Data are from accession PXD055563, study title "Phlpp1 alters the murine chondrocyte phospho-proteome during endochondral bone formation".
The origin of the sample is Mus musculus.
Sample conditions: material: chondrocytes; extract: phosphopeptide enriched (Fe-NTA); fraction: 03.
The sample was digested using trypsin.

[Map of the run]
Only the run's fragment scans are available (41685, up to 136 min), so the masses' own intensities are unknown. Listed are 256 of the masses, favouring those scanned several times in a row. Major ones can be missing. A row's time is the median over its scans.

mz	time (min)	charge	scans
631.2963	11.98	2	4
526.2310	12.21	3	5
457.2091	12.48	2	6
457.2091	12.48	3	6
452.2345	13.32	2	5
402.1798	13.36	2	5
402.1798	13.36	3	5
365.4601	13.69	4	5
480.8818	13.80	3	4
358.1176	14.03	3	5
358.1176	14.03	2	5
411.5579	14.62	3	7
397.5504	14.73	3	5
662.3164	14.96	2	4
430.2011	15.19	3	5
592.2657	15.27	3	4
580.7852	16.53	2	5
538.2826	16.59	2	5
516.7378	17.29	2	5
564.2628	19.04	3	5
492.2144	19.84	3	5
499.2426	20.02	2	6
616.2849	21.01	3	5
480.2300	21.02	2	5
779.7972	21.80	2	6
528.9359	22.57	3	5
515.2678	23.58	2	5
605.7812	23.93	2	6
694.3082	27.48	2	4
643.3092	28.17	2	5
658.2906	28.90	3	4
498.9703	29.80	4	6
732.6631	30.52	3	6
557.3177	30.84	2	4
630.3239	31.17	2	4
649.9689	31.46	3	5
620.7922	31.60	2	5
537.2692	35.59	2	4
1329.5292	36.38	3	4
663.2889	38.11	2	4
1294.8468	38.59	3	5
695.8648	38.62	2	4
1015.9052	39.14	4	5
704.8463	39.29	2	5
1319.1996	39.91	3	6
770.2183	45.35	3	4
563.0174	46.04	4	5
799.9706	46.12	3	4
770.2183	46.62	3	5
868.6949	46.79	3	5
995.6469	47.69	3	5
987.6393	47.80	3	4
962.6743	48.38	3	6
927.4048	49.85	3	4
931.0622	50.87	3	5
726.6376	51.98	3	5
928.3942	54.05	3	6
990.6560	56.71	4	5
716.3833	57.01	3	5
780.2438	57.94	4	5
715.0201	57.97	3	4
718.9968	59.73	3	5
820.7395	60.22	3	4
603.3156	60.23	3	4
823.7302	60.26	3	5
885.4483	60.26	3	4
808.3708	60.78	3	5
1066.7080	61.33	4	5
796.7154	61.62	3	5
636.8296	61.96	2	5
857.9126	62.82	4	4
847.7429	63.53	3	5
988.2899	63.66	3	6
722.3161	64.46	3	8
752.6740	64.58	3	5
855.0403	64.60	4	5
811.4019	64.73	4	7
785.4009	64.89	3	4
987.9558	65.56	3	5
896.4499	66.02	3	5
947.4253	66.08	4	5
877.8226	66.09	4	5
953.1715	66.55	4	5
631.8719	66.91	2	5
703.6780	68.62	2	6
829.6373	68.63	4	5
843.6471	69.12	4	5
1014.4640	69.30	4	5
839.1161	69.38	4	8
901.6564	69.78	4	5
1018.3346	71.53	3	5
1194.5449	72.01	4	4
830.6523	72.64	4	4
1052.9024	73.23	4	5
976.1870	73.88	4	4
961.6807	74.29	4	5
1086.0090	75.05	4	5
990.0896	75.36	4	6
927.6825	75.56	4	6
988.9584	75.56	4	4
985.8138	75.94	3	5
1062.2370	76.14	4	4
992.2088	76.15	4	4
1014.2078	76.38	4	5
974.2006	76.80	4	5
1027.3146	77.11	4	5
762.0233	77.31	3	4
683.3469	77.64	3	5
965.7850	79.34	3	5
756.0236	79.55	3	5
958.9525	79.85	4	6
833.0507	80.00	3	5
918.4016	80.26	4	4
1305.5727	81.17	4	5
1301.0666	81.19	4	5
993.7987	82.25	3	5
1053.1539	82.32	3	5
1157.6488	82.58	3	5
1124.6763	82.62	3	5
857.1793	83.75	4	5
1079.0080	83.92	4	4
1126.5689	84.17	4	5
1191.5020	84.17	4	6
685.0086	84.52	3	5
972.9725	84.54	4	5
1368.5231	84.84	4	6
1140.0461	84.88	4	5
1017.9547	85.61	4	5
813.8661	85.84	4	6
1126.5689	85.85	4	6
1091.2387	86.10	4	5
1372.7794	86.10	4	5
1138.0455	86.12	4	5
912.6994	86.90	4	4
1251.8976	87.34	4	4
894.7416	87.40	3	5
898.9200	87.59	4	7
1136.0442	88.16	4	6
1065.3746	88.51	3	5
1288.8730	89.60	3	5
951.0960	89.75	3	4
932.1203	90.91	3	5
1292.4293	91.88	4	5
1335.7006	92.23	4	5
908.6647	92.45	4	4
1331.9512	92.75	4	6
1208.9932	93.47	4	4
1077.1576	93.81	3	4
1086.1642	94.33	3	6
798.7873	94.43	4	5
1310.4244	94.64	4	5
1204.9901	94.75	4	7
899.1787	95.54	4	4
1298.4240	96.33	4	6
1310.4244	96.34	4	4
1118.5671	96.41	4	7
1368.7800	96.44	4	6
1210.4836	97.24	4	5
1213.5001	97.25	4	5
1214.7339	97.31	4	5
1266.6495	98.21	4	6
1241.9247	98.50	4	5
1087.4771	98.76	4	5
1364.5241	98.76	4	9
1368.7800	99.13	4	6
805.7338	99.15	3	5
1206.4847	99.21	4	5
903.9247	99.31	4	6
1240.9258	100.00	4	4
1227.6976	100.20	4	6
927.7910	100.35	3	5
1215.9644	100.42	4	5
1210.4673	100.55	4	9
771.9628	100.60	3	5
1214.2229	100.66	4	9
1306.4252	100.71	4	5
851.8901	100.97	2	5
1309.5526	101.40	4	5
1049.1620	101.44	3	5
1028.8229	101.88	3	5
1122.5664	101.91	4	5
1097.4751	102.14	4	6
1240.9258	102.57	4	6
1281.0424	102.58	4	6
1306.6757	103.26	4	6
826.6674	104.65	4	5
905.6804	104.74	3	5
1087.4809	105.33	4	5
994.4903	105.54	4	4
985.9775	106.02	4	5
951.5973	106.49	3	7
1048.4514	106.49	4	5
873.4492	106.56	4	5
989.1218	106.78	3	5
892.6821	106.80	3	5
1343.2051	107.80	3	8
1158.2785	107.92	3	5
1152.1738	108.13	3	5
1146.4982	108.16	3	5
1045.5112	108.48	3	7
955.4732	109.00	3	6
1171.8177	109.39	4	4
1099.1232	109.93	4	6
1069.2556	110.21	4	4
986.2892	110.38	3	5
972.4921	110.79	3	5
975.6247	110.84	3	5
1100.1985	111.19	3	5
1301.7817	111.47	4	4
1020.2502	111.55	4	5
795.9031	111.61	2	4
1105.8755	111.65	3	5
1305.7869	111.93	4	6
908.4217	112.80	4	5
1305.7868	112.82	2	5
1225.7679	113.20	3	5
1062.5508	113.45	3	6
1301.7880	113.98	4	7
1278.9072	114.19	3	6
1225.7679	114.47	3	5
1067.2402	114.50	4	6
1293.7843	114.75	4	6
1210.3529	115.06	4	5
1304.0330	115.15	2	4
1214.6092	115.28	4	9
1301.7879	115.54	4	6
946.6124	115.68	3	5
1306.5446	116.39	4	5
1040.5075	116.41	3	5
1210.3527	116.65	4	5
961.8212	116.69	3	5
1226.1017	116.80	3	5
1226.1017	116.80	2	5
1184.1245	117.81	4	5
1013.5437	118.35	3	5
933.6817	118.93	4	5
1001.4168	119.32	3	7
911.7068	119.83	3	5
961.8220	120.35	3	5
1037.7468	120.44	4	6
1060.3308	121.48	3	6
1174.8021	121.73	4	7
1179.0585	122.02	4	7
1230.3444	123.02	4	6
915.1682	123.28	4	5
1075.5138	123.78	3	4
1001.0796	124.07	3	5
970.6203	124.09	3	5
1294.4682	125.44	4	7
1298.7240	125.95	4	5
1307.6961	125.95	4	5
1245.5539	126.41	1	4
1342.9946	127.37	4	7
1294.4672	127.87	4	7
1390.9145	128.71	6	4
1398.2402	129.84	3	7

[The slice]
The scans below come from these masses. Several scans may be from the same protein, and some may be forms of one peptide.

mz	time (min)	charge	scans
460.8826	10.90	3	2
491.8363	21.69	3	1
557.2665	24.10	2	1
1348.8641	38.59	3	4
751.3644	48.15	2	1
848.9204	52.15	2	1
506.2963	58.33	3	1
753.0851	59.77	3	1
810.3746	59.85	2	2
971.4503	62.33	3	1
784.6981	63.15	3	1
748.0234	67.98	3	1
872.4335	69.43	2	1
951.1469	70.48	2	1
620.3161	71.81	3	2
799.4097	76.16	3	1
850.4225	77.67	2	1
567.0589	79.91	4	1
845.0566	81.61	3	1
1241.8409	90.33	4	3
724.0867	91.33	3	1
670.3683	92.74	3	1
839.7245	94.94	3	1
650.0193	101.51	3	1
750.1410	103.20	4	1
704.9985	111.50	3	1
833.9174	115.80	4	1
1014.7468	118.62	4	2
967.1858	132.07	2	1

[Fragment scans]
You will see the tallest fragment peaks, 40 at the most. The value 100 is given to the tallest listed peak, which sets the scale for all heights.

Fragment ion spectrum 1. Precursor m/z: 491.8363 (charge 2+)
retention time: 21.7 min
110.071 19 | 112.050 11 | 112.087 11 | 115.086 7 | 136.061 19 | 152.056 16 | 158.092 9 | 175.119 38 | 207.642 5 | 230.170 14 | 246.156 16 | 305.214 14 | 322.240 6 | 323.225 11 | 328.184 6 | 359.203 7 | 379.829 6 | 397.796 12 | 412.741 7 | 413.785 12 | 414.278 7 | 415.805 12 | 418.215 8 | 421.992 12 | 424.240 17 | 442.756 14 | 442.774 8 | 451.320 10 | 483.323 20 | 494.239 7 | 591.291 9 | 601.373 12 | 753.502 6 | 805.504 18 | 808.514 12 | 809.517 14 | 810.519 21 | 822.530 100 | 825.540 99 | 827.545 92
Candidate sequences: unassigned

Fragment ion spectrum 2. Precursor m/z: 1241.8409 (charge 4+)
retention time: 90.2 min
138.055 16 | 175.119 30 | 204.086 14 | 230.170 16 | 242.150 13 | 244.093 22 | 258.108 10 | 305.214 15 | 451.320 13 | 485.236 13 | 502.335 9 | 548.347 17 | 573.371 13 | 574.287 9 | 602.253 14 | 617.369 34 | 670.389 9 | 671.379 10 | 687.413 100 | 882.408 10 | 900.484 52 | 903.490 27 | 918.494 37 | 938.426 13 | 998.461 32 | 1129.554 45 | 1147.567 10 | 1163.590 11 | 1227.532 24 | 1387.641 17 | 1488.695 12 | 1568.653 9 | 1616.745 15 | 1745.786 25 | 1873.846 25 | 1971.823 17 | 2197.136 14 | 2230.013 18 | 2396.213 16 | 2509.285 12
Candidate sequences:
1) [TMTpro]-SRS[Phospho]APDGGDEETQEQLQDQIAESGSIEEEEK[TMTpro]TDNATLLR, probability 65%
2) [TMTpro]-SRSAPDGGDEET[Phospho]QEQLQDQIAESGSIEEEEK[TMTpro]TDNATLLR, probability 15%
3) [TMTpro]-S[Phospho]RSAPDGGDEETQEQLQDQIAESGSIEEEEK[TMTpro]TDNATLLR, probability 5%
The fragments leave the site open.
From: WD repeat and FYVE domain-containing protein 3 (Wdfy3, Q6VNB8)
Peak identities, taking the likeliest candidate: 175.119 (y1 +R), 502.335 (y4 +TLL), 573.371 (y5 +A), 687.413 (y6 +N), 903.490 (y8 +TD), 2396.213 (y19), 2509.285 (y20 +I), 548.347 (b2 +[TMTpro]-SR), 998.461 (b6), 1227.532 (b9 +GGD), 1971.823 (b15), 670.389 (y6-NH3), 617.369 (b3-H3PO4), 900.484 (b6-H3PO4), 1129.554 (b9-H3PO4), 1387.641 (b11-H3PO4), 1488.695 (b12-H3PO4), 1568.653 (b12-H2O), 1616.745 (b13-H3PO4), 1745.786 (b14-H3PO4), 1873.846 (b15-H3PO4), 2230.013 (b18-H3PO4), 242.150 (int(QL)), 244.093 (int(QD)), 258.108 (int(QE)), 485.236 (int(QLQD)), 305.214 (cleaved tag)

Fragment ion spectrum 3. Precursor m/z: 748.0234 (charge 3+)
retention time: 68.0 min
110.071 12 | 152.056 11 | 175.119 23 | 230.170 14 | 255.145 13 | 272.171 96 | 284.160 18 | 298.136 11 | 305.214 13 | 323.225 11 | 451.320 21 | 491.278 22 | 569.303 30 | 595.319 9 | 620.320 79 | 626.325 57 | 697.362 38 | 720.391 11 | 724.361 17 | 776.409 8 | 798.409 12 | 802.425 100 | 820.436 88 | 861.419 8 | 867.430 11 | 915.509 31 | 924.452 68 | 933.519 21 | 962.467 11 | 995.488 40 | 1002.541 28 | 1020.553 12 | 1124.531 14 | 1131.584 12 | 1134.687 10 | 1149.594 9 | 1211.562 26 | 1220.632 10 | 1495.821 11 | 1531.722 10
Candidate sequences:
1) [TMTpro]-ADEVTLSEAGS[Phospho]TAGPAEPR, probability 98%
From: Paralemmin-1 (Palm, Q9Z0P4)
Peak identities: 175.119 (y1 +R), 272.171 (y2 +P), 569.303 (y5 +PAE), 626.325 (y6 +G), 697.362 (y7 +A), 798.409 (y8 +T), 491.278 (b2 +[TMTpro]-AD), 620.320 (b3 +E), 820.436 (b5 +VT), 933.519 (b6 +L), 1020.553 (b7 +S), 1149.594 (b8 +E), 1220.632 (b9 +A), 255.145 (y2-NH3), 867.430 (y9-H3PO4), 924.452 (y10-H3PO4), 995.488 (y11-H3PO4), 1124.531 (y12-H3PO4), 1211.562 (y13-H3PO4), 802.425 (b5-H2O), 915.509 (b6-H2O), 1002.541 (b7-H2O), 1131.584 (b8-H2O), 305.214 (cleaved tag)

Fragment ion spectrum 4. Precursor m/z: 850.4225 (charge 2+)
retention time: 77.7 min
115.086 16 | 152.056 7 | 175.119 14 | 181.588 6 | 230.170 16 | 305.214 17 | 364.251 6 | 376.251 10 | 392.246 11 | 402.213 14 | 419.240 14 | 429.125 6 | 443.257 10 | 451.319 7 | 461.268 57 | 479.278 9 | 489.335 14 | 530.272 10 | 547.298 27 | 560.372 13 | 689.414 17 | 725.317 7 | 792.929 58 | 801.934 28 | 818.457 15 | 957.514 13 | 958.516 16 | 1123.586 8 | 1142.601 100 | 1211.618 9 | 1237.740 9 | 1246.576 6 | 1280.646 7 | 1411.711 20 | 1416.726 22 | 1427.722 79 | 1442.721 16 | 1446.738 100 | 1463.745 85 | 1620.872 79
Candidate sequences:
1) [TMTpro]-SSPS[Phospho]PALEQPFR, probability 75%
2) [TMTpro]-SS[Phospho]PSPALEQPFR, probability 25%
The fragments leave the site open.
From: Synergin gamma (Synrg, Q5SV85)
Peak identities, taking the likeliest candidate: 175.119 (y1 +R), 419.240 (y3 +PF), 547.298 (y4 +Q), 957.514 (y8), 392.246 (b1 +[TMTpro]-S), 479.278 (b2 +S), 402.213 (y3-NH3), 530.272 (y4-NH3), 1123.586 (y10-H3PO4), 461.268 (b2-H2O), 725.317 (b4-H2O), 364.251 (a1), 305.214 (cleaved tag)

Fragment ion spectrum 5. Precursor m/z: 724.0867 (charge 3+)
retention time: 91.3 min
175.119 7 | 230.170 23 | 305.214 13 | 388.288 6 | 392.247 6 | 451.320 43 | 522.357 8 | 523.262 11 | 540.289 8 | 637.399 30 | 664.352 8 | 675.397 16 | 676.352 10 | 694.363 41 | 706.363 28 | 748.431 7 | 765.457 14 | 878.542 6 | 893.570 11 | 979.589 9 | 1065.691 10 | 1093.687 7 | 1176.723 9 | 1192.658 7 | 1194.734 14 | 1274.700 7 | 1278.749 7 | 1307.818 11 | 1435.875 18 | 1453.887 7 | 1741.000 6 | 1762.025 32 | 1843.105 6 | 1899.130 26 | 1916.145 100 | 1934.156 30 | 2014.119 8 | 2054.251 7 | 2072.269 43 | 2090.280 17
Candidate sequences:
1) [TMTpro]-SK[TMTpro]S[Phospho]SLTLQWK[TMTpro], probability 75%
2) [TMTpro]-SK[TMTpro]SS[Phospho]LTLQWK[TMTpro], probability 20%
The fragments leave the site open.
From: Fibronectin type III domain-containing protein 3B (Fndc3b, Q6NWW9)
Peak identities, taking the likeliest candidate: 451.320 (y1 +K[TMTpro]), 637.399 (y2 +W), 765.457 (y3 +Q), 878.542 (y4 +L), 979.589 (y5 +T), 392.247 (b1 +[TMTpro]-S), 748.431 (y3-NH3), 893.570 (b3-H3PO4), 1093.687 (b5-H3PO4), 1194.734 (b6-H3PO4), 1274.700 (b6-H2O), 1307.818 (b7-H3PO4), 1435.875 (b8-H3PO4), 305.214 (cleaved tag)

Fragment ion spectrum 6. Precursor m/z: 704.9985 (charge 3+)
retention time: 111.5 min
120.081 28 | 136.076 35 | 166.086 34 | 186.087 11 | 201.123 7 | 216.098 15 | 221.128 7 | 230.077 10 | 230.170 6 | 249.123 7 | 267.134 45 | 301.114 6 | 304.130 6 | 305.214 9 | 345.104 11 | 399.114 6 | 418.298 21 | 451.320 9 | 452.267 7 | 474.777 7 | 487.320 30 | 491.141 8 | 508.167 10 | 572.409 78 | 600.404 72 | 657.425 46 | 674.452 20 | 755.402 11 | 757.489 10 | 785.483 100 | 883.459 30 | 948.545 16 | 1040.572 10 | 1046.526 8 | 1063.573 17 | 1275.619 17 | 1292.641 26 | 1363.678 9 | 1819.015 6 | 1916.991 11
Candidate sequences:
1) [TMTpro]-LS[Phospho]IGQYDNDAASQVTF, probability 99%
From: Tensin-3 (Tns3, Q5SSZ5)
Peak identities: 166.086 (y1 +F), 267.134 (y2 +T), 418.298 (b1 +[TMTpro]-L), 755.402 (b4 +S[Phospho]IG), 883.459 (b5 +Q), 1046.526 (b6 +Y), 249.123 (y2-H2O), 487.320 (b2-H3PO4), 600.404 (b3-H3PO4), 657.425 (b4-H3PO4), 785.483 (b5-H3PO4), 948.545 (b6-H3PO4), 1063.573 (b7-H3PO4), 1292.641 (b9-H3PO4), 1363.678 (b10-H3PO4), 186.087 (int(GQ)), 201.123 (int(VT)), 216.098 (int(SQ)), 230.077 (int(DN)), 301.114 (int(NDA)), 345.104 (int(DND)), 508.167 (int(YDND)), 120.081 (immonium F), 136.076 (immonium Y), 305.214 (cleaved tag)

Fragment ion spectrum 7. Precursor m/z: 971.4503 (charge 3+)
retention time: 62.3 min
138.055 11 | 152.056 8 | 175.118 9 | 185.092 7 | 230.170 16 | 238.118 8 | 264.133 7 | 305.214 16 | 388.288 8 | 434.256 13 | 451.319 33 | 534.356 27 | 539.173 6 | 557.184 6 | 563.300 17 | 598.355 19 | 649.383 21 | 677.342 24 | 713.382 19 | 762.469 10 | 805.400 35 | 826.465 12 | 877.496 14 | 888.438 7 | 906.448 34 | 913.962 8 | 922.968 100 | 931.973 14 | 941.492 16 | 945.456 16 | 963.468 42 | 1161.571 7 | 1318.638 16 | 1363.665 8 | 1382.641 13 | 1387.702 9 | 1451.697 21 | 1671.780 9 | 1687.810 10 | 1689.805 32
Candidate sequences:
1) [TMTpro]-EENQTGPTTTPS[Phospho]DTQDLDM[Oxidation]K[TMTpro], probability 65%
2) [TMTpro]-EENQTGPTTTPSDT[Phospho]QDLDM[Oxidation]K[TMTpro], probability 30%
The fragments leave the site open.
From: Paralemmin-1 (Palm, Q9Z0P4)
Peak identities, taking the likeliest candidate: 451.319 (y1 +K[TMTpro]), 598.355 (y2 +M[Oxidation]), 713.382 (y3 +D), 826.465 (y4 +L), 941.492 (y5 +D), 434.256 (b1 +[TMTpro]-E), 563.300 (b2 +E), 677.342 (b3 +N), 805.400 (b4 +Q), 906.448 (b5 +T), 963.468 (b6 +G), 1161.571 (b8 +PT), 1363.665 (b10 +TT), 534.356 (y2-CH4SO), 649.383 (y3-CH4SO), 762.469 (y4-CH4SO), 877.496 (y5-CH4SO), 1451.697 (y10-H3PO4), 888.438 (b5-H2O), 945.456 (b6-H2O), 305.214 (cleaved tag)

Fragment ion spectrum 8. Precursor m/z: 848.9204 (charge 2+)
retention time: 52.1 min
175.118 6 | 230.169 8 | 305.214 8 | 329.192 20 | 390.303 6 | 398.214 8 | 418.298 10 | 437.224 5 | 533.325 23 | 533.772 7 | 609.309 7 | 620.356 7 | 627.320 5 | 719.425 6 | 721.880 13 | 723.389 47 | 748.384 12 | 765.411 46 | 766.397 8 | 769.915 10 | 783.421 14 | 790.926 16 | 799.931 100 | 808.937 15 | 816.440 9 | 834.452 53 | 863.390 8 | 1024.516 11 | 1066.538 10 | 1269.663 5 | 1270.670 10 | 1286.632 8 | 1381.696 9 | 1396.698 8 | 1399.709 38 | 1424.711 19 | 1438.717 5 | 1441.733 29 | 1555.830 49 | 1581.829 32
Candidate sequences:
1) [TMTpro]-LDSVDGPGRS[Phospho]PGR, probability 99%
From: Tensin-3 (Tns3, Q5SSZ5)
Peak identities: 175.118 (y1 +R), 329.192 (y3 +PG), 863.390 (y8), 418.298 (b1 +[TMTpro]-L), 533.325 (b2 +D), 620.356 (b3 +S), 719.425 (b4 +V), 834.452 (b5 +D), 398.214 (y4-H3PO4), 765.411 (y8-H3PO4), 1066.538 (y11-H3PO4), 533.772 (y11-H3PO4 2+), 816.440 (b5-H2O), 1270.670 (b10-H3PO4), 390.303 (a1), 799.931 (precursor-H3PO4 2+), 305.214 (cleaved tag)

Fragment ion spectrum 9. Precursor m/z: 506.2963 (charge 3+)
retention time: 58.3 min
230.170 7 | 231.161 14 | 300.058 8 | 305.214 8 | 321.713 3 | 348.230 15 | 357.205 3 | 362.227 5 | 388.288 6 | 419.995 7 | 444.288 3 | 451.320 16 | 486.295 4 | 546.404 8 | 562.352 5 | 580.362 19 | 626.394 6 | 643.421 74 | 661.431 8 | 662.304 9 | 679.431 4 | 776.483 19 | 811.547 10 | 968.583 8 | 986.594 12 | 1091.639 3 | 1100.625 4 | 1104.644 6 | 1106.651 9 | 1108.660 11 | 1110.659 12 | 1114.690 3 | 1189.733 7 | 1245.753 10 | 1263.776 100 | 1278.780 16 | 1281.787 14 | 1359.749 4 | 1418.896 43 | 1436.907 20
Candidate sequences:
1) [TMTpro]-RLS[Phospho]PVEK[TMTpro], probability 99%
From: Transcription factor ETV6 (Etv6, P97360)
Peak identities: 451.320 (y1 +K[TMTpro]), 580.362 (y2 +E), 679.431 (y3 +V), 776.483 (y4 +P), 231.161 (b1 2+ +[TMTpro]-R), 562.352 (y2-H2O), 643.421 (b3-H3PO4), 968.583 (b6-H3PO4), 546.404 (a2), 305.214 (cleaved tag)

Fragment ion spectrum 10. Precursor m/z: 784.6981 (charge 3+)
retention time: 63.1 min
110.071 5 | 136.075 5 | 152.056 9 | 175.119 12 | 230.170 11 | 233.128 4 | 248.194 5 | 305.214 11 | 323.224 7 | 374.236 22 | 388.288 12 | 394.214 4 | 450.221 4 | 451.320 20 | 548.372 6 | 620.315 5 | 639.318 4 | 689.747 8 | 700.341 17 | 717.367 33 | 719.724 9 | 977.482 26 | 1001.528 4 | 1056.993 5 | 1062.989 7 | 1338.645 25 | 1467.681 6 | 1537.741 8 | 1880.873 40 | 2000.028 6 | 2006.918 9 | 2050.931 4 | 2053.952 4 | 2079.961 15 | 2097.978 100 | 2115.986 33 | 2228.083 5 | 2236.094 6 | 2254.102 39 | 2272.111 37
Candidate sequences:
1) [TMTpro]-S[Phospho]PC[Carbamidomethyl]REPYTPYPPGYQR, probability 90%
From: FAT atypical cadherin 1 (Fat1, A0A1L1SQU7)
Peak identities: 175.119 (y1 +R), 620.315 (y5), 717.367 (y6 +P), 977.482 (y8 +PY), 1338.645 (y11 +PYT), 1467.681 (y12 +E), 1880.873 (y15 +PC[Carbamidomethyl]R), 700.341 (y6-NH3), 394.214 (b4-H3PO4 2+), 639.318 (b8-H3PO4 2+), 1537.741 (b10-H3PO4), 136.075 (immonium Y), 305.214 (cleaved tag)

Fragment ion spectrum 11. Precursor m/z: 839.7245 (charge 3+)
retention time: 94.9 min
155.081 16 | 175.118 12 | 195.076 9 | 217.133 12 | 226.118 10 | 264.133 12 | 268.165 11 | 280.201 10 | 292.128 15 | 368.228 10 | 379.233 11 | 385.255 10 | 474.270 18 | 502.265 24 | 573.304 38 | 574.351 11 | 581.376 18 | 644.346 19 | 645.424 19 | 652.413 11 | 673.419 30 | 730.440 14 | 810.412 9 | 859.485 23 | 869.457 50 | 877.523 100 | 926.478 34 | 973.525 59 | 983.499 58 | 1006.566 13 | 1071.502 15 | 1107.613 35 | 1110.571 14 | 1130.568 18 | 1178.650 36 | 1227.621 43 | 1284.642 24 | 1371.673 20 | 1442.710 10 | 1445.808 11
Candidate sequences:
1) [Acetyl]-ST[Phospho]PPLAPTGMASGPFGGPQAQQAAR, probability 50%
2) [Acetyl]-S[Phospho]TPPLAPTGMASGPFGGPQAQQAAR, probability 25%
3) [Acetyl]-STPPLAPT[Phospho]GMASGPFGGPQAQQAAR, probability 15%
The fragments leave the site open.
From: Mediator of RNA polymerase II transcription subunit 30 (Med30, Q9CQI9)
Peak identities, taking the likeliest candidate: 175.118 (y1 +R), 573.304 (y5), 644.346 (y6 +A), 869.457 (y8 +PQ), 926.478 (y9 +G), 983.499 (y10 +G), 1130.568 (y11 +F), 1227.621 (y12 +P), 1284.642 (y13 +G), 1371.673 (y14 +S), 1442.710 (y15 +A), 379.233 (int(PPLA))

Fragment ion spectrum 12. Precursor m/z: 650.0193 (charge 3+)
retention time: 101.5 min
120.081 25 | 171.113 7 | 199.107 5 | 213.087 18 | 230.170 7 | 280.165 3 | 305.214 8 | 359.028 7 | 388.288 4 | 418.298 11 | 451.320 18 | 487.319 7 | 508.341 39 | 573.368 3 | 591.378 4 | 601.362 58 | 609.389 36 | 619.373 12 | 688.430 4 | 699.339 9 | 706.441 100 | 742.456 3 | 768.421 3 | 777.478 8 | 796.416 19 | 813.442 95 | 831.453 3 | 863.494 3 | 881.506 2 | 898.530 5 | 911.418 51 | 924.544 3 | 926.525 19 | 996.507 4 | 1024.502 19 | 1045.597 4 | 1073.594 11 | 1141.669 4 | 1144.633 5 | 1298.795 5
Candidate sequences:
1) [TMTpro]-LS[Phospho]NPDIFAPTGK[TMTpro], probability 99%
From: Microtubule-associated serine/threonine-protein kinase 2 (Mast2, Q60592)
Peak identities: 451.320 (y1 +K[TMTpro]), 508.341 (y2 +G), 609.389 (y3 +T), 706.441 (y4 +P), 777.478 (y5 +A), 924.544 (y6 +F), 418.298 (b1 +[TMTpro]-L), 699.339 (b3 +S[Phospho]N), 911.418 (b5 +PD), 1024.502 (b6 +I), 591.378 (y3-H2O), 688.430 (y4-H2O), 487.319 (b2-H3PO4), 601.362 (b3-H3PO4), 813.442 (b5-H3PO4), 926.525 (b6-H3PO4), 1073.594 (b7-H3PO4), 1144.633 (b8-H3PO4), 996.507 (a6), 171.113 (int(PT-CO)), 199.107 (int(PT)), 213.087 (int(PD)), 120.081 (immonium F), 305.214 (cleaved tag)

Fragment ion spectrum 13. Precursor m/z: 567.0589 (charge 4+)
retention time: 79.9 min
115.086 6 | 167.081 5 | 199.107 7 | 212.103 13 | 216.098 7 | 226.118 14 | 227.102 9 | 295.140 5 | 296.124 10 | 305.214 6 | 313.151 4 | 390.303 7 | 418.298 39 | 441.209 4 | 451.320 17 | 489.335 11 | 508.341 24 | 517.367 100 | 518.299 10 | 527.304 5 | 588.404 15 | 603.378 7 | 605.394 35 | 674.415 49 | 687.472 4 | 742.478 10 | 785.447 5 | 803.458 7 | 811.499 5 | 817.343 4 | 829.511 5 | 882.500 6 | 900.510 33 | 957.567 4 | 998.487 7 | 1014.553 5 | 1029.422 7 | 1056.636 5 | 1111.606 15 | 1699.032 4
Candidate sequences:
1) [TMTpro]-IVPQSQVPNPES[Phospho]PGK[TMTpro], probability 99%
From: YEATS domain-containing protein 2 (Yeats2, Q3TUF7)
Peak identities: 451.320 (y1 +K[TMTpro]), 508.341 (y2 +G), 605.394 (y3 +P), 998.487 (y6 +PES[Phospho]), 418.298 (b1 +[TMTpro]-I), 517.367 (b2 +V), 742.478 (b4 +PQ), 829.511 (b5 +S), 957.567 (b6 +Q), 1056.636 (b7 +V), 674.415 (y4-H3PO4), 803.458 (y5-H3PO4), 900.510 (y6-H3PO4), 1014.553 (y7-H3PO4), 1111.606 (y8-H3PO4), 811.499 (b5-H2O), 390.303 (a1), 199.107 (int(PE-CO)), 212.103 (int(PN)), 216.098 (int(QS)), 226.118 (int(PQ)), 227.102 (int(PE)), 295.140 (int(PQS-H2O)), 313.151 (int(PQS)), 441.209 (int(PQSQ)), 305.214 (cleaved tag)

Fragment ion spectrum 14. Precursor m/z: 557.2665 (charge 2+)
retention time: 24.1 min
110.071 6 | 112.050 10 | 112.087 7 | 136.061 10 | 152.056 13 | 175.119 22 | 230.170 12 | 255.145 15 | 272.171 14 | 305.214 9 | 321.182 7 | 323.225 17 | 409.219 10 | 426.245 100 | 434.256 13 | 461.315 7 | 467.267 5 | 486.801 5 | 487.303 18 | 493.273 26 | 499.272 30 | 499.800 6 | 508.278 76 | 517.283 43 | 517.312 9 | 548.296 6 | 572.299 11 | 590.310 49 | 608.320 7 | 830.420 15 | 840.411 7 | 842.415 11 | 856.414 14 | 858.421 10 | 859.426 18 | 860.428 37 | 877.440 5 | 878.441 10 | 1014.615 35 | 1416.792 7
Candidate sequences:
1) [TMTpro]-ESS[Phospho]PGPR, probability 85%
2) [TMTpro]-ES[Phospho]SPGPR, probability 10%
The fragments leave the site open.
From: Rho GTPase-activating protein 6 (Arhgap6, O54834)
Peak identities, taking the likeliest candidate: 175.119 (y1 +R), 272.171 (y2 +P), 426.245 (y4 +PG), 434.256 (b1 +[TMTpro]-E), 255.145 (y2-NH3), 409.219 (y4-NH3), 590.310 (b3-H3PO4), 508.278 (precursor-H3PO4 2+), 112.087 (immonium R-NH3), 305.214 (cleaved tag)

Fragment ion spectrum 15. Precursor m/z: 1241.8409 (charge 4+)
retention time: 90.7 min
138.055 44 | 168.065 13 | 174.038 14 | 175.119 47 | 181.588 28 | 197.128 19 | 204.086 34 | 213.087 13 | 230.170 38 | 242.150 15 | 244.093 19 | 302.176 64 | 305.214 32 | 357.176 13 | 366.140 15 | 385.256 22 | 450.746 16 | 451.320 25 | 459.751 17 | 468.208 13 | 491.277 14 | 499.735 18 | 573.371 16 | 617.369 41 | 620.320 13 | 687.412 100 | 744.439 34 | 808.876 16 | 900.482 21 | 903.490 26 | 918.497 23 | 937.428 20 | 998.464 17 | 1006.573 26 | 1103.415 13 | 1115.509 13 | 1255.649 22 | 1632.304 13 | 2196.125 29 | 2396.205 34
Candidate sequences:
1) [TMTpro]-SRS[Phospho]APDGGDEETQEQLQDQIAESGSIEEEEK[TMTpro]TDNATLLR, probability 45%
2) [TMTpro]-S[Phospho]RSAPDGGDEETQEQLQDQIAESGSIEEEEK[TMTpro]TDNATLLR, probability 40%
The fragments leave the site open.
From: WD repeat and FYVE domain-containing protein 3 (Wdfy3, Q6VNB8)
Peak identities, taking the likeliest candidate: 175.119 (y1 +R), 573.371 (y5), 687.412 (y6 +N), 903.490 (y8 +TD), 2196.125 (y17), 2396.205 (y19 +AE), 998.464 (b6), 499.735 (b6 2+), 617.369 (b3-H3PO4), 900.482 (b6-H3PO4), 450.746 (b6-H3PO4 2+), 808.876 (b13-H3PO4 2+), 937.428 (b15-H3PO4 2+), 1115.509 (b18-H3PO4 2+), 213.087 (int(PD)), 242.150 (int(QL)), 244.093 (int(QD)), 357.176 (int(LQD)), 305.214 (cleaved tag)

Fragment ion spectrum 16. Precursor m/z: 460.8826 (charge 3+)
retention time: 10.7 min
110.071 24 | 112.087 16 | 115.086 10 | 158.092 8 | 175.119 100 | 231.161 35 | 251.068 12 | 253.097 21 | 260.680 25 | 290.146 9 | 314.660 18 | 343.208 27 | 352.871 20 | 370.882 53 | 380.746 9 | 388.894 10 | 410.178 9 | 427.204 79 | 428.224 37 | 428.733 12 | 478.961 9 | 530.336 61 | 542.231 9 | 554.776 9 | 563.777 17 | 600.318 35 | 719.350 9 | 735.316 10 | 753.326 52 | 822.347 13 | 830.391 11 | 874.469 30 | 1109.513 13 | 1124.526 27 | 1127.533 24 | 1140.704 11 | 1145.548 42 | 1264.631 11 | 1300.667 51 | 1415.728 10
Candidate sequences:
1) [TMTpro]-RS[Phospho]PNDHDR, probability 99%
From: Mitogen-activated protein kinase kinase kinase 20 (Map3k20, Q9ESL4)
Peak identities: 175.119 (y1 +R), 290.146 (y2 +D), 427.204 (y3 +H), 542.231 (y4 +D), 753.326 (y6 +PN), 231.161 (b1 2+ +[TMTpro]-R), 314.660 (b2 2+ +S[Phospho]), 158.092 (y1-NH3), 410.178 (y3-NH3), 735.316 (y6-H2O), 822.347 (y7-H3PO4), 530.336 (b2-H3PO4), 428.733 (b5-H3PO4 2+), 554.776 (b7-H3PO4 2+), 600.318 (a2), 428.224 (precursor-H3PO4 3+), 110.071 (immonium H), 112.087 (immonium R-NH3)

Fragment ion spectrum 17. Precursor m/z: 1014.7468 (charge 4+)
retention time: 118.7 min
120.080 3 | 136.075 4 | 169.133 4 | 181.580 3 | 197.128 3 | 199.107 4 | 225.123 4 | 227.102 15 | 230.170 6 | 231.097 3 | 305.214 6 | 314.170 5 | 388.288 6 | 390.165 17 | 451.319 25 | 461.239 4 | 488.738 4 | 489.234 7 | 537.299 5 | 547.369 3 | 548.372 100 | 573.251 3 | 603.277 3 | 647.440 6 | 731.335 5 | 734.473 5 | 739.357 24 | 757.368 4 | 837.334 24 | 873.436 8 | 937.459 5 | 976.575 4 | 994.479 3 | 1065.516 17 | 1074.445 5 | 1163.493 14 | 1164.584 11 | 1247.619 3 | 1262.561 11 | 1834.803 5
Candidate sequences:
1) [TMTpro]-YS[Phospho]SDPTGAVTEDNIDDAFLPVPEYVNQSVPK[TMTpro], probability 70%
2) [TMTpro]-YSS[Phospho]DPTGAVTEDNIDDAFLPVPEYVNQSVPK[TMTpro], probability 20%
The fragments leave the site open.
From: Epidermal growth factor receptor (Egfr, Q01279)
Peak identities, taking the likeliest candidate: 451.319 (y1 +K[TMTpro]), 548.372 (y2 +P), 647.440 (y3 +V), 734.473 (y4 +S), 976.575 (y6 +NQ), 837.334 (b4), 1163.493 (b8), 1262.561 (b9 +V), 1834.803 (b14), 537.299 (b2-H3PO4), 739.357 (b4-H3PO4), 937.459 (b6-H3PO4), 994.479 (b7-H3PO4), 1074.445 (b7-H2O), 1065.516 (b8-H3PO4), 1164.584 (b9-H3PO4), 169.133 (int(PV-CO)), 197.128 (int(PV)), 199.107 (int(PT)), 227.102 (int(PE)), 231.097 (int(TE)), 390.165 (int(PEY)), 489.234 (int(VPEY)), 603.277 (int(PEYVN)), 731.335 (int(PEYVNQ)), 120.080 (immonium F), 136.075 (immonium Y), 305.214 (cleaved tag)

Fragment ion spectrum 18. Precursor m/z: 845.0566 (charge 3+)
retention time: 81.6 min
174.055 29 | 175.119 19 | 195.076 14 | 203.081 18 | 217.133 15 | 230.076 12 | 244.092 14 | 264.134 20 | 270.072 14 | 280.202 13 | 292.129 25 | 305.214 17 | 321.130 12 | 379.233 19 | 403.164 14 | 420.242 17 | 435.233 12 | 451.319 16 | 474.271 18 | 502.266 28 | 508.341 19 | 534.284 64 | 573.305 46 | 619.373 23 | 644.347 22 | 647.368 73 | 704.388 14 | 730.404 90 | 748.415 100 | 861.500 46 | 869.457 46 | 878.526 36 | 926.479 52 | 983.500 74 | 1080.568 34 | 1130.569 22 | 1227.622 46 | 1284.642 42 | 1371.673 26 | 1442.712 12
Candidate sequences:
1) [Acetyl]-ST[Phospho]PPLAPTGM[Oxidation]ASGPFGGPQAQQAAR, probability 50%
2) [Acetyl]-S[Phospho]TPPLAPTGM[Oxidation]ASGPFGGPQAQQAAR, probability 20%
3) [Acetyl]-STPPLAPT[Phospho]GM[Oxidation]ASGPFGGPQAQQAAR, probability 15%
The fragments leave the site open.
From: Mediator of RNA polymerase II transcription subunit 30 (Med30, Q9CQI9)
Peak identities, taking the likeliest candidate: 175.119 (y1 +R), 573.305 (y5), 644.347 (y6 +A), 869.457 (y8 +PQ), 435.233 (y8 2+), 926.479 (y9 +G), 983.500 (y10 +G), 1130.569 (y11 +F), 1227.622 (y12 +P), 1284.642 (y13 +G), 1371.673 (y14 +S), 1442.712 (y15 +A), 379.233 (int(PPLA)), 403.164 (int(PTGM[Oxidation]))

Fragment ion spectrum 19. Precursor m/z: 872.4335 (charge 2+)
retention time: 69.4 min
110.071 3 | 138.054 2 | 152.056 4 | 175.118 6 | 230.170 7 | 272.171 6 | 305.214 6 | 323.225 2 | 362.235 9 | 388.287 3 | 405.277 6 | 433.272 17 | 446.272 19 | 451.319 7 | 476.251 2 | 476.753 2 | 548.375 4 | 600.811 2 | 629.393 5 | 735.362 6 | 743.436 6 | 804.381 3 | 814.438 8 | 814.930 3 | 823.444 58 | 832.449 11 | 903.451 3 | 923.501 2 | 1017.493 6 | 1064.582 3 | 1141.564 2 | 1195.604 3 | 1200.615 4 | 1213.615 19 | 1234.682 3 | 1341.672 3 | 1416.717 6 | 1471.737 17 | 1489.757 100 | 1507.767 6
Candidate sequences:
1) [TMTpro]-GAPVNVS[Phospho]SSDLTGR, probability 95%
From: Casein kinase I isoform delta (Csnk1d, Q9DC28)
Peak identities: 175.118 (y1 +R), 446.272 (y4 +LTG), 735.362 (y7 +SSD), 362.235 (b1 +[TMTpro]-G), 433.272 (b2 +A), 629.393 (b4 +PV), 743.436 (b5 +N), 804.381 (y8-H3PO4), 903.451 (y9-H3PO4), 1017.493 (y10-H3PO4), 1213.615 (y12-H3PO4), 1200.615 (b10-H3PO4), 405.277 (a2), 823.444 (precursor-H3PO4 2+), 305.214 (cleaved tag)

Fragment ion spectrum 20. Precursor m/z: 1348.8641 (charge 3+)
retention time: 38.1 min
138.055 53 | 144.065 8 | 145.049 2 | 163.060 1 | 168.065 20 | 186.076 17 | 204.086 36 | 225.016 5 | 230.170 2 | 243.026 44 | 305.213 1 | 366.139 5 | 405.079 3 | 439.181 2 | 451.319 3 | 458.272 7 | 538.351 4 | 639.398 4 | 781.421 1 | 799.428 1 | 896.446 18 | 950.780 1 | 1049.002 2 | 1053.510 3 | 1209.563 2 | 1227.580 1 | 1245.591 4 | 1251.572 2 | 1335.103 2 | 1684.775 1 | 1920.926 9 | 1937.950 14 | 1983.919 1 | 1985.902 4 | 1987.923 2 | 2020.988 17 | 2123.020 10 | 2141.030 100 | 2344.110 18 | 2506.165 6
Candidate sequences: no confident match

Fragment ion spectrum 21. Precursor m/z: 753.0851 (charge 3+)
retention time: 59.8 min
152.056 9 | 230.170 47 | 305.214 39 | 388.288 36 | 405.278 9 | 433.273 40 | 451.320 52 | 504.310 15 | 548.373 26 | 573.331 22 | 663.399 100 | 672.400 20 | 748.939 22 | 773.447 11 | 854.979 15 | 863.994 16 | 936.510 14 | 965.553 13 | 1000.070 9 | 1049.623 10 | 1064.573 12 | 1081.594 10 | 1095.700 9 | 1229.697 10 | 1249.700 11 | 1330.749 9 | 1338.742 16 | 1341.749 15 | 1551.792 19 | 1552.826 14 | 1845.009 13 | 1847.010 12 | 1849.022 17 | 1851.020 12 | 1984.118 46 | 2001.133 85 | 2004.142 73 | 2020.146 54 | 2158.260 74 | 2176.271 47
Candidate sequences:
1) [TMTpro]-QAS[Phospho]VTYQK[TMTpro]PDK[TMTpro], probability 95%
2) [TMTpro]-QASVT[Phospho]YQK[TMTpro]PDK[TMTpro], probability 5%
The fragments leave the site open.
From: Syndecan-3 (Sdc3, Q64519)
Peak identities, taking the likeliest candidate: 451.320 (y1 +K[TMTpro]), 663.399 (y3 +PD), 1095.700 (y4 +K[TMTpro]), 433.273 (b1 +[TMTpro]-Q), 504.310 (b2 +A), 573.331 (b3-H3PO4), 672.400 (b4-H3PO4), 773.447 (b5-H3PO4), 936.510 (b6-H3PO4), 1064.573 (b7-H3PO4), 748.939 (b8-H3PO4 2+), 854.979 (b10-H3PO4 2+), 405.278 (a1), 305.214 (cleaved tag)

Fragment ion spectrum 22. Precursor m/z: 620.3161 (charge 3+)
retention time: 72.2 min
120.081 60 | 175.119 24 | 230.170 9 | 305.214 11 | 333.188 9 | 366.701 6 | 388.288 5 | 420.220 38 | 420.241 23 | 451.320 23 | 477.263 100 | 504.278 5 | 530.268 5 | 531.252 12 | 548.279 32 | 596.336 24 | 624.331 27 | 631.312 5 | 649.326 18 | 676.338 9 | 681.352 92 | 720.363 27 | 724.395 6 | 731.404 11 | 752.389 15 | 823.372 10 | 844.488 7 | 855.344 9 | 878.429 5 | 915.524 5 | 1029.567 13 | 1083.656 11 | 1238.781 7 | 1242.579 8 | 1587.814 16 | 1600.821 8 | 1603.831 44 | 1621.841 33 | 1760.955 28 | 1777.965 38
Candidate sequences:
1) [TMTpro]-SRS[Phospho]DNALNLVTER, probability 45%
2) [TMTpro]-S[Phospho]RSDNALNLVTER, probability 40%
The fragments leave the site open.
From: Prickle-like protein 1 (Prickle1, Q3U5C7)
Peak identities, taking the likeliest candidate: 175.119 (y1 +R), 504.278 (y4 +VTE), 731.404 (y6 +NL), 844.488 (y7 +L), 915.524 (y8 +A), 1029.567 (y9 +N), 1242.579 (b8), 366.701 (b4-H3PO4 2+), 305.214 (cleaved tag)

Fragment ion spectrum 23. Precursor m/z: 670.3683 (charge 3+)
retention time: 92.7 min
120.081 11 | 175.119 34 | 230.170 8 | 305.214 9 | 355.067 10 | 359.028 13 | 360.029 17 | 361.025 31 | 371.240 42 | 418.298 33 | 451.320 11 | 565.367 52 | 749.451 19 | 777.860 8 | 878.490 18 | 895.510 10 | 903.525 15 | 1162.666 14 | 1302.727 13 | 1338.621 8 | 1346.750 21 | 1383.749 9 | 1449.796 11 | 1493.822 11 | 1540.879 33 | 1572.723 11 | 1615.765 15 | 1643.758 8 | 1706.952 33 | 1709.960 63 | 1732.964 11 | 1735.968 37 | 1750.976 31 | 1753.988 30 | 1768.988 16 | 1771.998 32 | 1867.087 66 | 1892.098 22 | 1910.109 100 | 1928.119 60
Candidate sequences:
1) [TMTpro]-LFPSPGLPTRTS[Phospho]PVR, probability 90%
2) [TMTpro]-LFPSPGLPTRT[Phospho]SPVR, probability 5%
The fragments leave the site open.
From: Patatin-like phospholipase domain-containing protein 6 (Pnpla6, Q3TRM4)
Peak identities, taking the likeliest candidate: 175.119 (y1 +R), 371.240 (y3 +PV), 418.298 (b1 +[TMTpro]-L), 565.367 (b2 +F), 749.451 (b4 +PS), 903.525 (b6 +PG), 895.510 (y8-H3PO4), 1162.666 (y11-H3PO4), 1346.750 (y13-H3PO4), 1493.822 (y14-H3PO4), 1540.879 (b12-H3PO4), 120.081 (immonium F), 305.214 (cleaved tag)

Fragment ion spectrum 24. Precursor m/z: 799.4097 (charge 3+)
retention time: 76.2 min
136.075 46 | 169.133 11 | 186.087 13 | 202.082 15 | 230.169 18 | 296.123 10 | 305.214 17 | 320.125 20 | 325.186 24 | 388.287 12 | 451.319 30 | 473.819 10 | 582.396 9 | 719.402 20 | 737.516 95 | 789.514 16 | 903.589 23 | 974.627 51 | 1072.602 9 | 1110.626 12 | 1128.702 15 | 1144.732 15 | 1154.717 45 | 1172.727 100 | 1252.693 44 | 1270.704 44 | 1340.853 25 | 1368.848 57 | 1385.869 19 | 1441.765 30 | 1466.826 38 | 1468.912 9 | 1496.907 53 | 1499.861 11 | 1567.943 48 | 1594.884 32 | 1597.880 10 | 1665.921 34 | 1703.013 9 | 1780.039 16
Candidate sequences:
1) [TMTpro]-K[TMTpro]PS[Phospho]APTPVQAYGQSNY, probability 98%
From: Tensin-3 (Tns3, Q5SSZ5)
Peak identities: 296.123 (y2 +NY), 737.516 (b1 +[TMTpro]-K[TMTpro]), 1072.602 (b4 +PS[Phospho]A), 1270.704 (b6 +PT), 1466.826 (b8 +PV), 1594.884 (b9 +Q), 1665.921 (b10 +A), 903.589 (b3-H3PO4), 974.627 (b4-H3PO4), 1172.727 (b6-H3PO4), 1252.693 (b6-H2O), 1368.848 (b8-H3PO4), 1496.907 (b9-H3PO4), 1567.943 (b10-H3PO4), 186.087 (int(GQ)), 202.082 (int(SN)), 325.186 (int(PVQ)), 136.075 (immonium Y), 305.214 (cleaved tag)

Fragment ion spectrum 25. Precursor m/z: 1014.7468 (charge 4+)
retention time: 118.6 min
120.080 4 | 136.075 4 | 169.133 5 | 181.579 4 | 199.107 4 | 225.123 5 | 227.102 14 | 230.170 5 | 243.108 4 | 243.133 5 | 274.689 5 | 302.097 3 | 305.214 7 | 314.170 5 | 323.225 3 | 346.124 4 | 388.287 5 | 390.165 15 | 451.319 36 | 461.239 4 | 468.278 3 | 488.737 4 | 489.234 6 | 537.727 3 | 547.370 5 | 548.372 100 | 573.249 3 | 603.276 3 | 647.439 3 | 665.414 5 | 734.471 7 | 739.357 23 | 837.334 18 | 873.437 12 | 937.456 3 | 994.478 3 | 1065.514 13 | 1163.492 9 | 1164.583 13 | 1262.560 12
Candidate sequences:
1) [TMTpro]-YS[Phospho]SDPTGAVTEDNIDDAFLPVPEYVNQSVPK[TMTpro], probability 45%
2) [TMTpro]-YSS[Phospho]DPTGAVTEDNIDDAFLPVPEYVNQSVPK[TMTpro], probability 45%
The fragments leave the site open.
From: Epidermal growth factor receptor (Egfr, Q01279)
Peak identities, taking the likeliest candidate: 451.319 (y1 +K[TMTpro]), 548.372 (y2 +P), 274.689 (y2 2+), 647.439 (y3 +V), 734.471 (y4 +S), 468.278 (b1 +[TMTpro]-Y), 837.334 (b4 +S[Phospho]SD), 1163.492 (b8), 1262.560 (b9 +V), 739.357 (b4-H3PO4), 937.456 (b6-H3PO4), 994.478 (b7-H3PO4), 1065.514 (b8-H3PO4), 1164.583 (b9-H3PO4), 199.107 (int(PT)), 227.102 (int(PE)), 243.108 (int(NQ)), 302.097 (int(DDA)), 346.124 (int(TED)), 390.165 (int(PEY)), 489.234 (int(VPEY)), 603.276 (int(PEYVN)), 120.080 (immonium F), 136.075 (immonium Y), 305.214 (cleaved tag)

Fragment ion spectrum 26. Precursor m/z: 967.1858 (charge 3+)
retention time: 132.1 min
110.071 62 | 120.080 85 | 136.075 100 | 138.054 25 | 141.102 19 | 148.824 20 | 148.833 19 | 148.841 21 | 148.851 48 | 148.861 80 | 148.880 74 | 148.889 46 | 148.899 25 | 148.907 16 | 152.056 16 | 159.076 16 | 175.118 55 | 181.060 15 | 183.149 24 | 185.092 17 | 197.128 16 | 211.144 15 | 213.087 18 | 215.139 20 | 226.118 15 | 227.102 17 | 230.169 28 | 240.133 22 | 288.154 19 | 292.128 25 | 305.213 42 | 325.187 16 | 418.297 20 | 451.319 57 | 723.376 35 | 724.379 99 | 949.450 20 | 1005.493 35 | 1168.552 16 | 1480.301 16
Candidate sequences: unknown

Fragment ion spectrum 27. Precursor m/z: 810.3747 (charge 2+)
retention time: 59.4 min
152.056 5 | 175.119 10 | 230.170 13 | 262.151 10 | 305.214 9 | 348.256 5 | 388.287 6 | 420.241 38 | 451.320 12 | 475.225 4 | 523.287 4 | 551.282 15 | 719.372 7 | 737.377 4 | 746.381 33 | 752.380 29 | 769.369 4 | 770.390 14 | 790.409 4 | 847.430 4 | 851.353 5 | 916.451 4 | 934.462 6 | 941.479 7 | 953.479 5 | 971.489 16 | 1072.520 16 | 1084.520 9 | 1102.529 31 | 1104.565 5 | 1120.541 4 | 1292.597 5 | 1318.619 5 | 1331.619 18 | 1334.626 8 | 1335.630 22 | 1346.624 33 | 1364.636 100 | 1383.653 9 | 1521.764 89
Candidate sequences:
1) [TMTpro]-DMPAAGSLGSS[Phospho]SR, probability 65%
2) [TMTpro]-DMPAAGSLGS[Phospho]SSR, probability 25%
The fragments leave the site open.
From: FAT atypical cadherin 1 (Fat1, A0A1L1SQU7)
Peak identities, taking the likeliest candidate: 175.119 (y1 +R), 262.151 (y2 +S), 420.241 (b1 +[TMTpro]-D), 551.282 (b2 +M), 719.372 (b4 +PA), 790.409 (b5 +A), 847.430 (b6 +G), 934.462 (b7 +S), 1104.565 (b9 +LG), 475.225 (y5-H3PO4), 971.489 (y11-H3PO4), 1102.529 (y12-H3PO4), 916.451 (b7-H2O), 523.287 (a2), 305.214 (cleaved tag)

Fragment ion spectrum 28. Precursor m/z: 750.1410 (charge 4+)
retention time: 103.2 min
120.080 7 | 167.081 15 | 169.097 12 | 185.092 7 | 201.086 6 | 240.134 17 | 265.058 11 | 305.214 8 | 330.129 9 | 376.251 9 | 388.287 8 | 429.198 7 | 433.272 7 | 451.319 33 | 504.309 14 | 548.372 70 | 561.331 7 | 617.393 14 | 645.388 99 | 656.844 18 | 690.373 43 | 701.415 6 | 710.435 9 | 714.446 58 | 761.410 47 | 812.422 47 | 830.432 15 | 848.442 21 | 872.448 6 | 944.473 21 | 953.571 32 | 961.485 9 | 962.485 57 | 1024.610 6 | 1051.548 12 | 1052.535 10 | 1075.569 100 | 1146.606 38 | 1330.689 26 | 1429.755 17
Candidate sequences:
1) [TMTpro]-AQGEASNLATTVAEEVAPAAPS[Phospho]PK[TMTpro], probability 99%
From: Armadillo repeat-containing X-linked protein 2 (Armcx2, Q6A058)
Peak identities: 451.319 (y1 +K[TMTpro]), 548.372 (y2 +P), 812.422 (y4 +PS[Phospho]), 1051.548 (y7 +PAA), 376.251 (b1 +[TMTpro]-A), 504.309 (b2 +Q), 561.331 (b3 +G), 690.373 (b4 +E), 761.410 (b5 +A), 848.442 (b6 +S), 962.485 (b7 +N), 1075.569 (b8 +L), 1146.606 (b9 +A), 617.393 (y3-H3PO4), 714.446 (y4-H3PO4), 953.571 (y7-H3PO4), 1024.610 (y8-H3PO4), 830.432 (b6-H2O), 944.473 (b7-H2O), 1330.689 (b11-H2O), 1429.755 (b12-H2O), 169.097 (int(AP)), 201.086 (int(EA)), 240.134 (int(APA)), 265.058 (int(PS[Phospho])), 330.129 (int(AEE)), 429.198 (int(VAEE)), 305.214 (cleaved tag)

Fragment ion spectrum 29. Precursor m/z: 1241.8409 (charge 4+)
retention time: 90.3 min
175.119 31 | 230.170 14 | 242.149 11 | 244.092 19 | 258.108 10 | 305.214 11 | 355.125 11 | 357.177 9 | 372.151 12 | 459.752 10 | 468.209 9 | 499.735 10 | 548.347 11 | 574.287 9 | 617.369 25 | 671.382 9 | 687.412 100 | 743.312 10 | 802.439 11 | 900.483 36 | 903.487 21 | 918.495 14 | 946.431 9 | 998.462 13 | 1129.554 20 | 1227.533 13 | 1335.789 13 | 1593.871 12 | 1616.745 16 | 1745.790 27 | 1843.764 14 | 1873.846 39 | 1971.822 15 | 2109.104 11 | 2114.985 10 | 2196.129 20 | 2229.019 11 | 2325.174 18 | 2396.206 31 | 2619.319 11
Candidate sequences:
1) [TMTpro]-SRS[Phospho]APDGGDEETQEQLQDQIAESGSIEEEEK[TMTpro]TDNATLLR, probability 90%
2) [TMTpro]-S[Phospho]RSAPDGGDEETQEQLQDQIAESGSIEEEEK[TMTpro]TDNATLLR, probability 5%
The fragments leave the site open.
From: WD repeat and FYVE domain-containing protein 3 (Wdfy3, Q6VNB8)
Peak identities, taking the likeliest candidate: 175.119 (y1 +R), 687.412 (y6), 802.439 (y7 +D), 903.487 (y8 +T), 1335.789 (y9 +K[TMTpro]), 1593.871 (y11 +EE), 2109.104 (y16), 2196.129 (y17 +S), 2325.174 (y18 +E), 2396.206 (y19 +A), 548.347 (b2 +[TMTpro]-SR), 998.462 (b6), 499.735 (b6 2+), 1227.533 (b9 +GGD), 743.312 (b11 2+ +EE), 1843.764 (b14 +TQE), 1971.822 (b15 +Q), 2619.319 (y21-H2O), 617.369 (b3-H3PO4), 900.483 (b6-H3PO4), 1129.554 (b9-H3PO4), 1616.745 (b13-H3PO4), 1745.790 (b14-H3PO4), 1873.846 (b15-H3PO4), 2114.985 (b17-H3PO4), 242.149 (int(QL)), 244.092 (int(QD)), 258.108 (int(QE)), 357.177 (int(LQD)), 372.151 (int(QDQ)), 305.214 (cleaved tag)

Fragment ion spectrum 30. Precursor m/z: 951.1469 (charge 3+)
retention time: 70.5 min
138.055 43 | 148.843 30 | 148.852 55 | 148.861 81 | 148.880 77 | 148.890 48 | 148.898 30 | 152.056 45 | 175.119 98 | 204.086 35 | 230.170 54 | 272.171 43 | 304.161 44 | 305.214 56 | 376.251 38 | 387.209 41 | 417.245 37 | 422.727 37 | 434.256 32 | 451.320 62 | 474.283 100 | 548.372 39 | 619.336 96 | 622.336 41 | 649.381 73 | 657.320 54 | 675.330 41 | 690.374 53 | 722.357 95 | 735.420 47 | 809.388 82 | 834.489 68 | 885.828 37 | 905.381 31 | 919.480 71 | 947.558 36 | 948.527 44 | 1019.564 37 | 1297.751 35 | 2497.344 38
Candidate sequences:
1) [TMTpro]-SETLVNAQQT[Phospho]PLGT[Phospho]PK[TMTpro]ENR, probability 90%
From: Paralemmin-1 (Palm, Q9Z0P4)
Peak identities: 175.119 (y1 +R), 947.558 (y5), 474.283 (y5 2+), 622.336 (b3 +[TMTpro]-SET), 735.420 (b4 +L), 834.489 (b5 +V), 948.527 (b6 +N), 1019.564 (b7 +A), 417.245 (y4-NH3 2+), 1297.751 (y9-H3PO4), 649.381 (y9-H3PO4 2+), 305.214 (cleaved tag)

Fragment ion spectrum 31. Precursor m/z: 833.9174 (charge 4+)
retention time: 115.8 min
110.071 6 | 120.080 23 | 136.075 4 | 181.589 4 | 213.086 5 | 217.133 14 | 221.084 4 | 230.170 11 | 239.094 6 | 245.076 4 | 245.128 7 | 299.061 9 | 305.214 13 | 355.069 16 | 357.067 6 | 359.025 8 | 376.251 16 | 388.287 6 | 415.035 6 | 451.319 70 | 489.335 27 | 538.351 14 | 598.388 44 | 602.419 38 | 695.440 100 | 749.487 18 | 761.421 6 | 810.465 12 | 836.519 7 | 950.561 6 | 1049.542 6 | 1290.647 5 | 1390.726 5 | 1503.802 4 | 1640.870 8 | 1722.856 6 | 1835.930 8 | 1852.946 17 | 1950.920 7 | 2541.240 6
Candidate sequences:
1) [TMTpro]-ALLFSNNS[Phospho]QELHPDPFQAEDPFK[TMTpro], probability 99%
From: Epidermal growth factor receptor substrate 15-like 1 (Eps15l1, Q60902)
Peak identities: 451.319 (y1 +K[TMTpro]), 598.388 (y2 +F), 695.440 (y3 +P), 810.465 (y4 +D), 376.251 (b1 +[TMTpro]-A), 489.335 (b2 +L), 602.419 (b3 +L), 749.487 (b4 +F), 836.519 (b5 +S), 950.561 (b6 +N), 1950.920 (b14), 1390.726 (b10-H3PO4), 1503.802 (b11-H3PO4), 1640.870 (b12-H3PO4), 1852.946 (b14-H3PO4), 213.086 (int(PD)), 217.133 (int(PF-CO)), 245.076 (int(ED)), 245.128 (int(PF)), 110.071 (immonium H), 120.080 (immonium F), 305.214 (cleaved tag)

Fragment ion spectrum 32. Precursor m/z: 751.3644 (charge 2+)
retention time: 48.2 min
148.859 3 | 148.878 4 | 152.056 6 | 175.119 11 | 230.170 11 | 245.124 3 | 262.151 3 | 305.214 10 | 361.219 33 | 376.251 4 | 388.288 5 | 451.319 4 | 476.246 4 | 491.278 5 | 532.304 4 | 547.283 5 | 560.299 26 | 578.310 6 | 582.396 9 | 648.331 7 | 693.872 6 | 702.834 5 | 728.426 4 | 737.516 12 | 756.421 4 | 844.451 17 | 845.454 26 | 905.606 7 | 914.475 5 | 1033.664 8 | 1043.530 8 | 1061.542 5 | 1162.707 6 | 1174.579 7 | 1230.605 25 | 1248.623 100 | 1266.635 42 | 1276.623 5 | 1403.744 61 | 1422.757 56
Candidate sequences:
1) [TMTpro]-GES[Phospho]PVTADVSR, probability 99%
From: Stromal interaction molecule 2 (Stim2, P83093)
Peak identities: 175.119 (y1 +R), 262.151 (y2 +S), 361.219 (y3 +V), 476.246 (y4 +D), 547.283 (y5 +A), 648.331 (y6 +T), 844.451 (y8 +PV), 491.278 (b2 +[TMTpro]-GE), 245.124 (y2-NH3), 560.299 (b3-H3PO4), 756.421 (b5-H3PO4), 1043.530 (b8-H3PO4), 305.214 (cleaved tag)

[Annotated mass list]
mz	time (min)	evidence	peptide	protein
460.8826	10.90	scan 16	[TMTpro]-RS[Phospho]PNDHDR	Map3k20
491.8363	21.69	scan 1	unknown	-
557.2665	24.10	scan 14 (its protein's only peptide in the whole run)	[TMTpro]-ESS[Phospho]PGPR (site uncertain)	Arhgap6 (rests on one peptide)
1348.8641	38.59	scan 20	unknown	-
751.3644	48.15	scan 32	[TMTpro]-GES[Phospho]PVTADVSR	Stim2
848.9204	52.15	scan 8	[TMTpro]-LDSVDGPGRS[Phospho]PGR	Tns3
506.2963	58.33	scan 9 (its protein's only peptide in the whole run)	[TMTpro]-RLS[Phospho]PVEK[TMTpro]	Etv6 (rests on one peptide)
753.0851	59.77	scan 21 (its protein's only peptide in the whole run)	[TMTpro]-QAS[Phospho]VTYQK[TMTpro]PDK[TMTpro] (site uncertain)	Sdc3 (rests on one peptide)
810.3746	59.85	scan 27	[TMTpro]-DMPAAGSLGSS[Phospho]SR (site uncertain)	Fat1
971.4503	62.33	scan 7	[TMTpro]-EENQTGPTTTPS[Phospho]DTQDLDM[Oxidation]K[TMTpro] (site uncertain)	Palm
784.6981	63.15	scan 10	[TMTpro]-S[Phospho]PC[Carbamidomethyl]REPYTPYPPGYQR	Fat1
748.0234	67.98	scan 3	[TMTpro]-ADEVTLSEAGS[Phospho]TAGPAEPR	Palm
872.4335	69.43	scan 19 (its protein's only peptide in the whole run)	[TMTpro]-GAPVNVS[Phospho]SSDLTGR	Csnk1d (rests on one peptide)
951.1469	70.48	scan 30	[TMTpro]-SETLVNAQQT[Phospho]PLGT[Phospho]PK[TMTpro]ENR	Palm
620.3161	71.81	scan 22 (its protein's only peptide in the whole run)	[TMTpro]-SRS[Phospho]DNALNLVTER (site uncertain)	Prickle1 (rests on one peptide)
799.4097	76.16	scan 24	[TMTpro]-K[TMTpro]PS[Phospho]APTPVQAYGQSNY	Tns3
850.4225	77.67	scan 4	[TMTpro]-SSPS[Phospho]PALEQPFR (site uncertain)	Synrg
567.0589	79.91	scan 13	[TMTpro]-IVPQSQVPNPES[Phospho]PGK[TMTpro]	Yeats2
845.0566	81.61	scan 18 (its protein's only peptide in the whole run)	[Acetyl]-ST[Phospho]PPLAPTGM[Oxidation]ASGPFGGPQAQQAAR (site uncertain)	Med30 (rests on one peptide)
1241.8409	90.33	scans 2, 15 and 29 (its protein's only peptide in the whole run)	[TMTpro]-SRS[Phospho]APDGGDEETQEQLQDQIAESGSIEEEEK[TMTpro]TDNATLLR (site uncertain)	Wdfy3 (rests on one peptide)
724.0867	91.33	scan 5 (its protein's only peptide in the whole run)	[TMTpro]-SK[TMTpro]S[Phospho]SLTLQWK[TMTpro] (site uncertain)	Fndc3b (rests on one peptide)
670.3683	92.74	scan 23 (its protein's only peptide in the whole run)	[TMTpro]-LFPSPGLPTRTS[Phospho]PVR (site uncertain)	Pnpla6 (rests on one peptide)
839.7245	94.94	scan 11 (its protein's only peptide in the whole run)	[Acetyl]-ST[Phospho]PPLAPTGMASGPFGGPQAQQAAR (site uncertain)	Med30 (rests on one peptide)
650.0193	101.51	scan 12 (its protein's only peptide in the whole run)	[TMTpro]-LS[Phospho]NPDIFAPTGK[TMTpro]	Mast2 (rests on one peptide)
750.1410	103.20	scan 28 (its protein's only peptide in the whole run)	[TMTpro]-AQGEASNLATTVAEEVAPAAPS[Phospho]PK[TMTpro]	Armcx2 (rests on one peptide)
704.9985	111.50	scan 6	[TMTpro]-LS[Phospho]IGQYDNDAASQVTF	Tns3
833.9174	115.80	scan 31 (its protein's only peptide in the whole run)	[TMTpro]-ALLFSNNS[Phospho]QELHPDPFQAEDPFK[TMTpro]	Eps15l1 (rests on one peptide)
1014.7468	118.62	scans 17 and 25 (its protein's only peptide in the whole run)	[TMTpro]-YS[Phospho]SDPTGAVTEDNIDDAFLPVPEYVNQSVPK[TMTpro] (site uncertain)	Egfr (rests on one peptide)
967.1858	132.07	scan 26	unknown	-

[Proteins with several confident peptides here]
- Scans 3, 7 and 30: 3 peptides of Paralemmin-1 (Palm, Q9Z0P4). These scans cover residues 132-150, 238-256 and 354-373 of its 383 residues.
- Scans 6, 8 and 24: 3 peptides of Tensin-3 (Tns3, Q5SSZ5). These scans cover residues 569-584, 743-755 and 768-783 of its 1440 residues.
- Scans 10 and 27: 2 peptides of FAT atypical cadherin 1 (Fat1, A0A1L1SQU7). These scans cover residues 4524-4536 and 4567-4582 of its 4645 residues.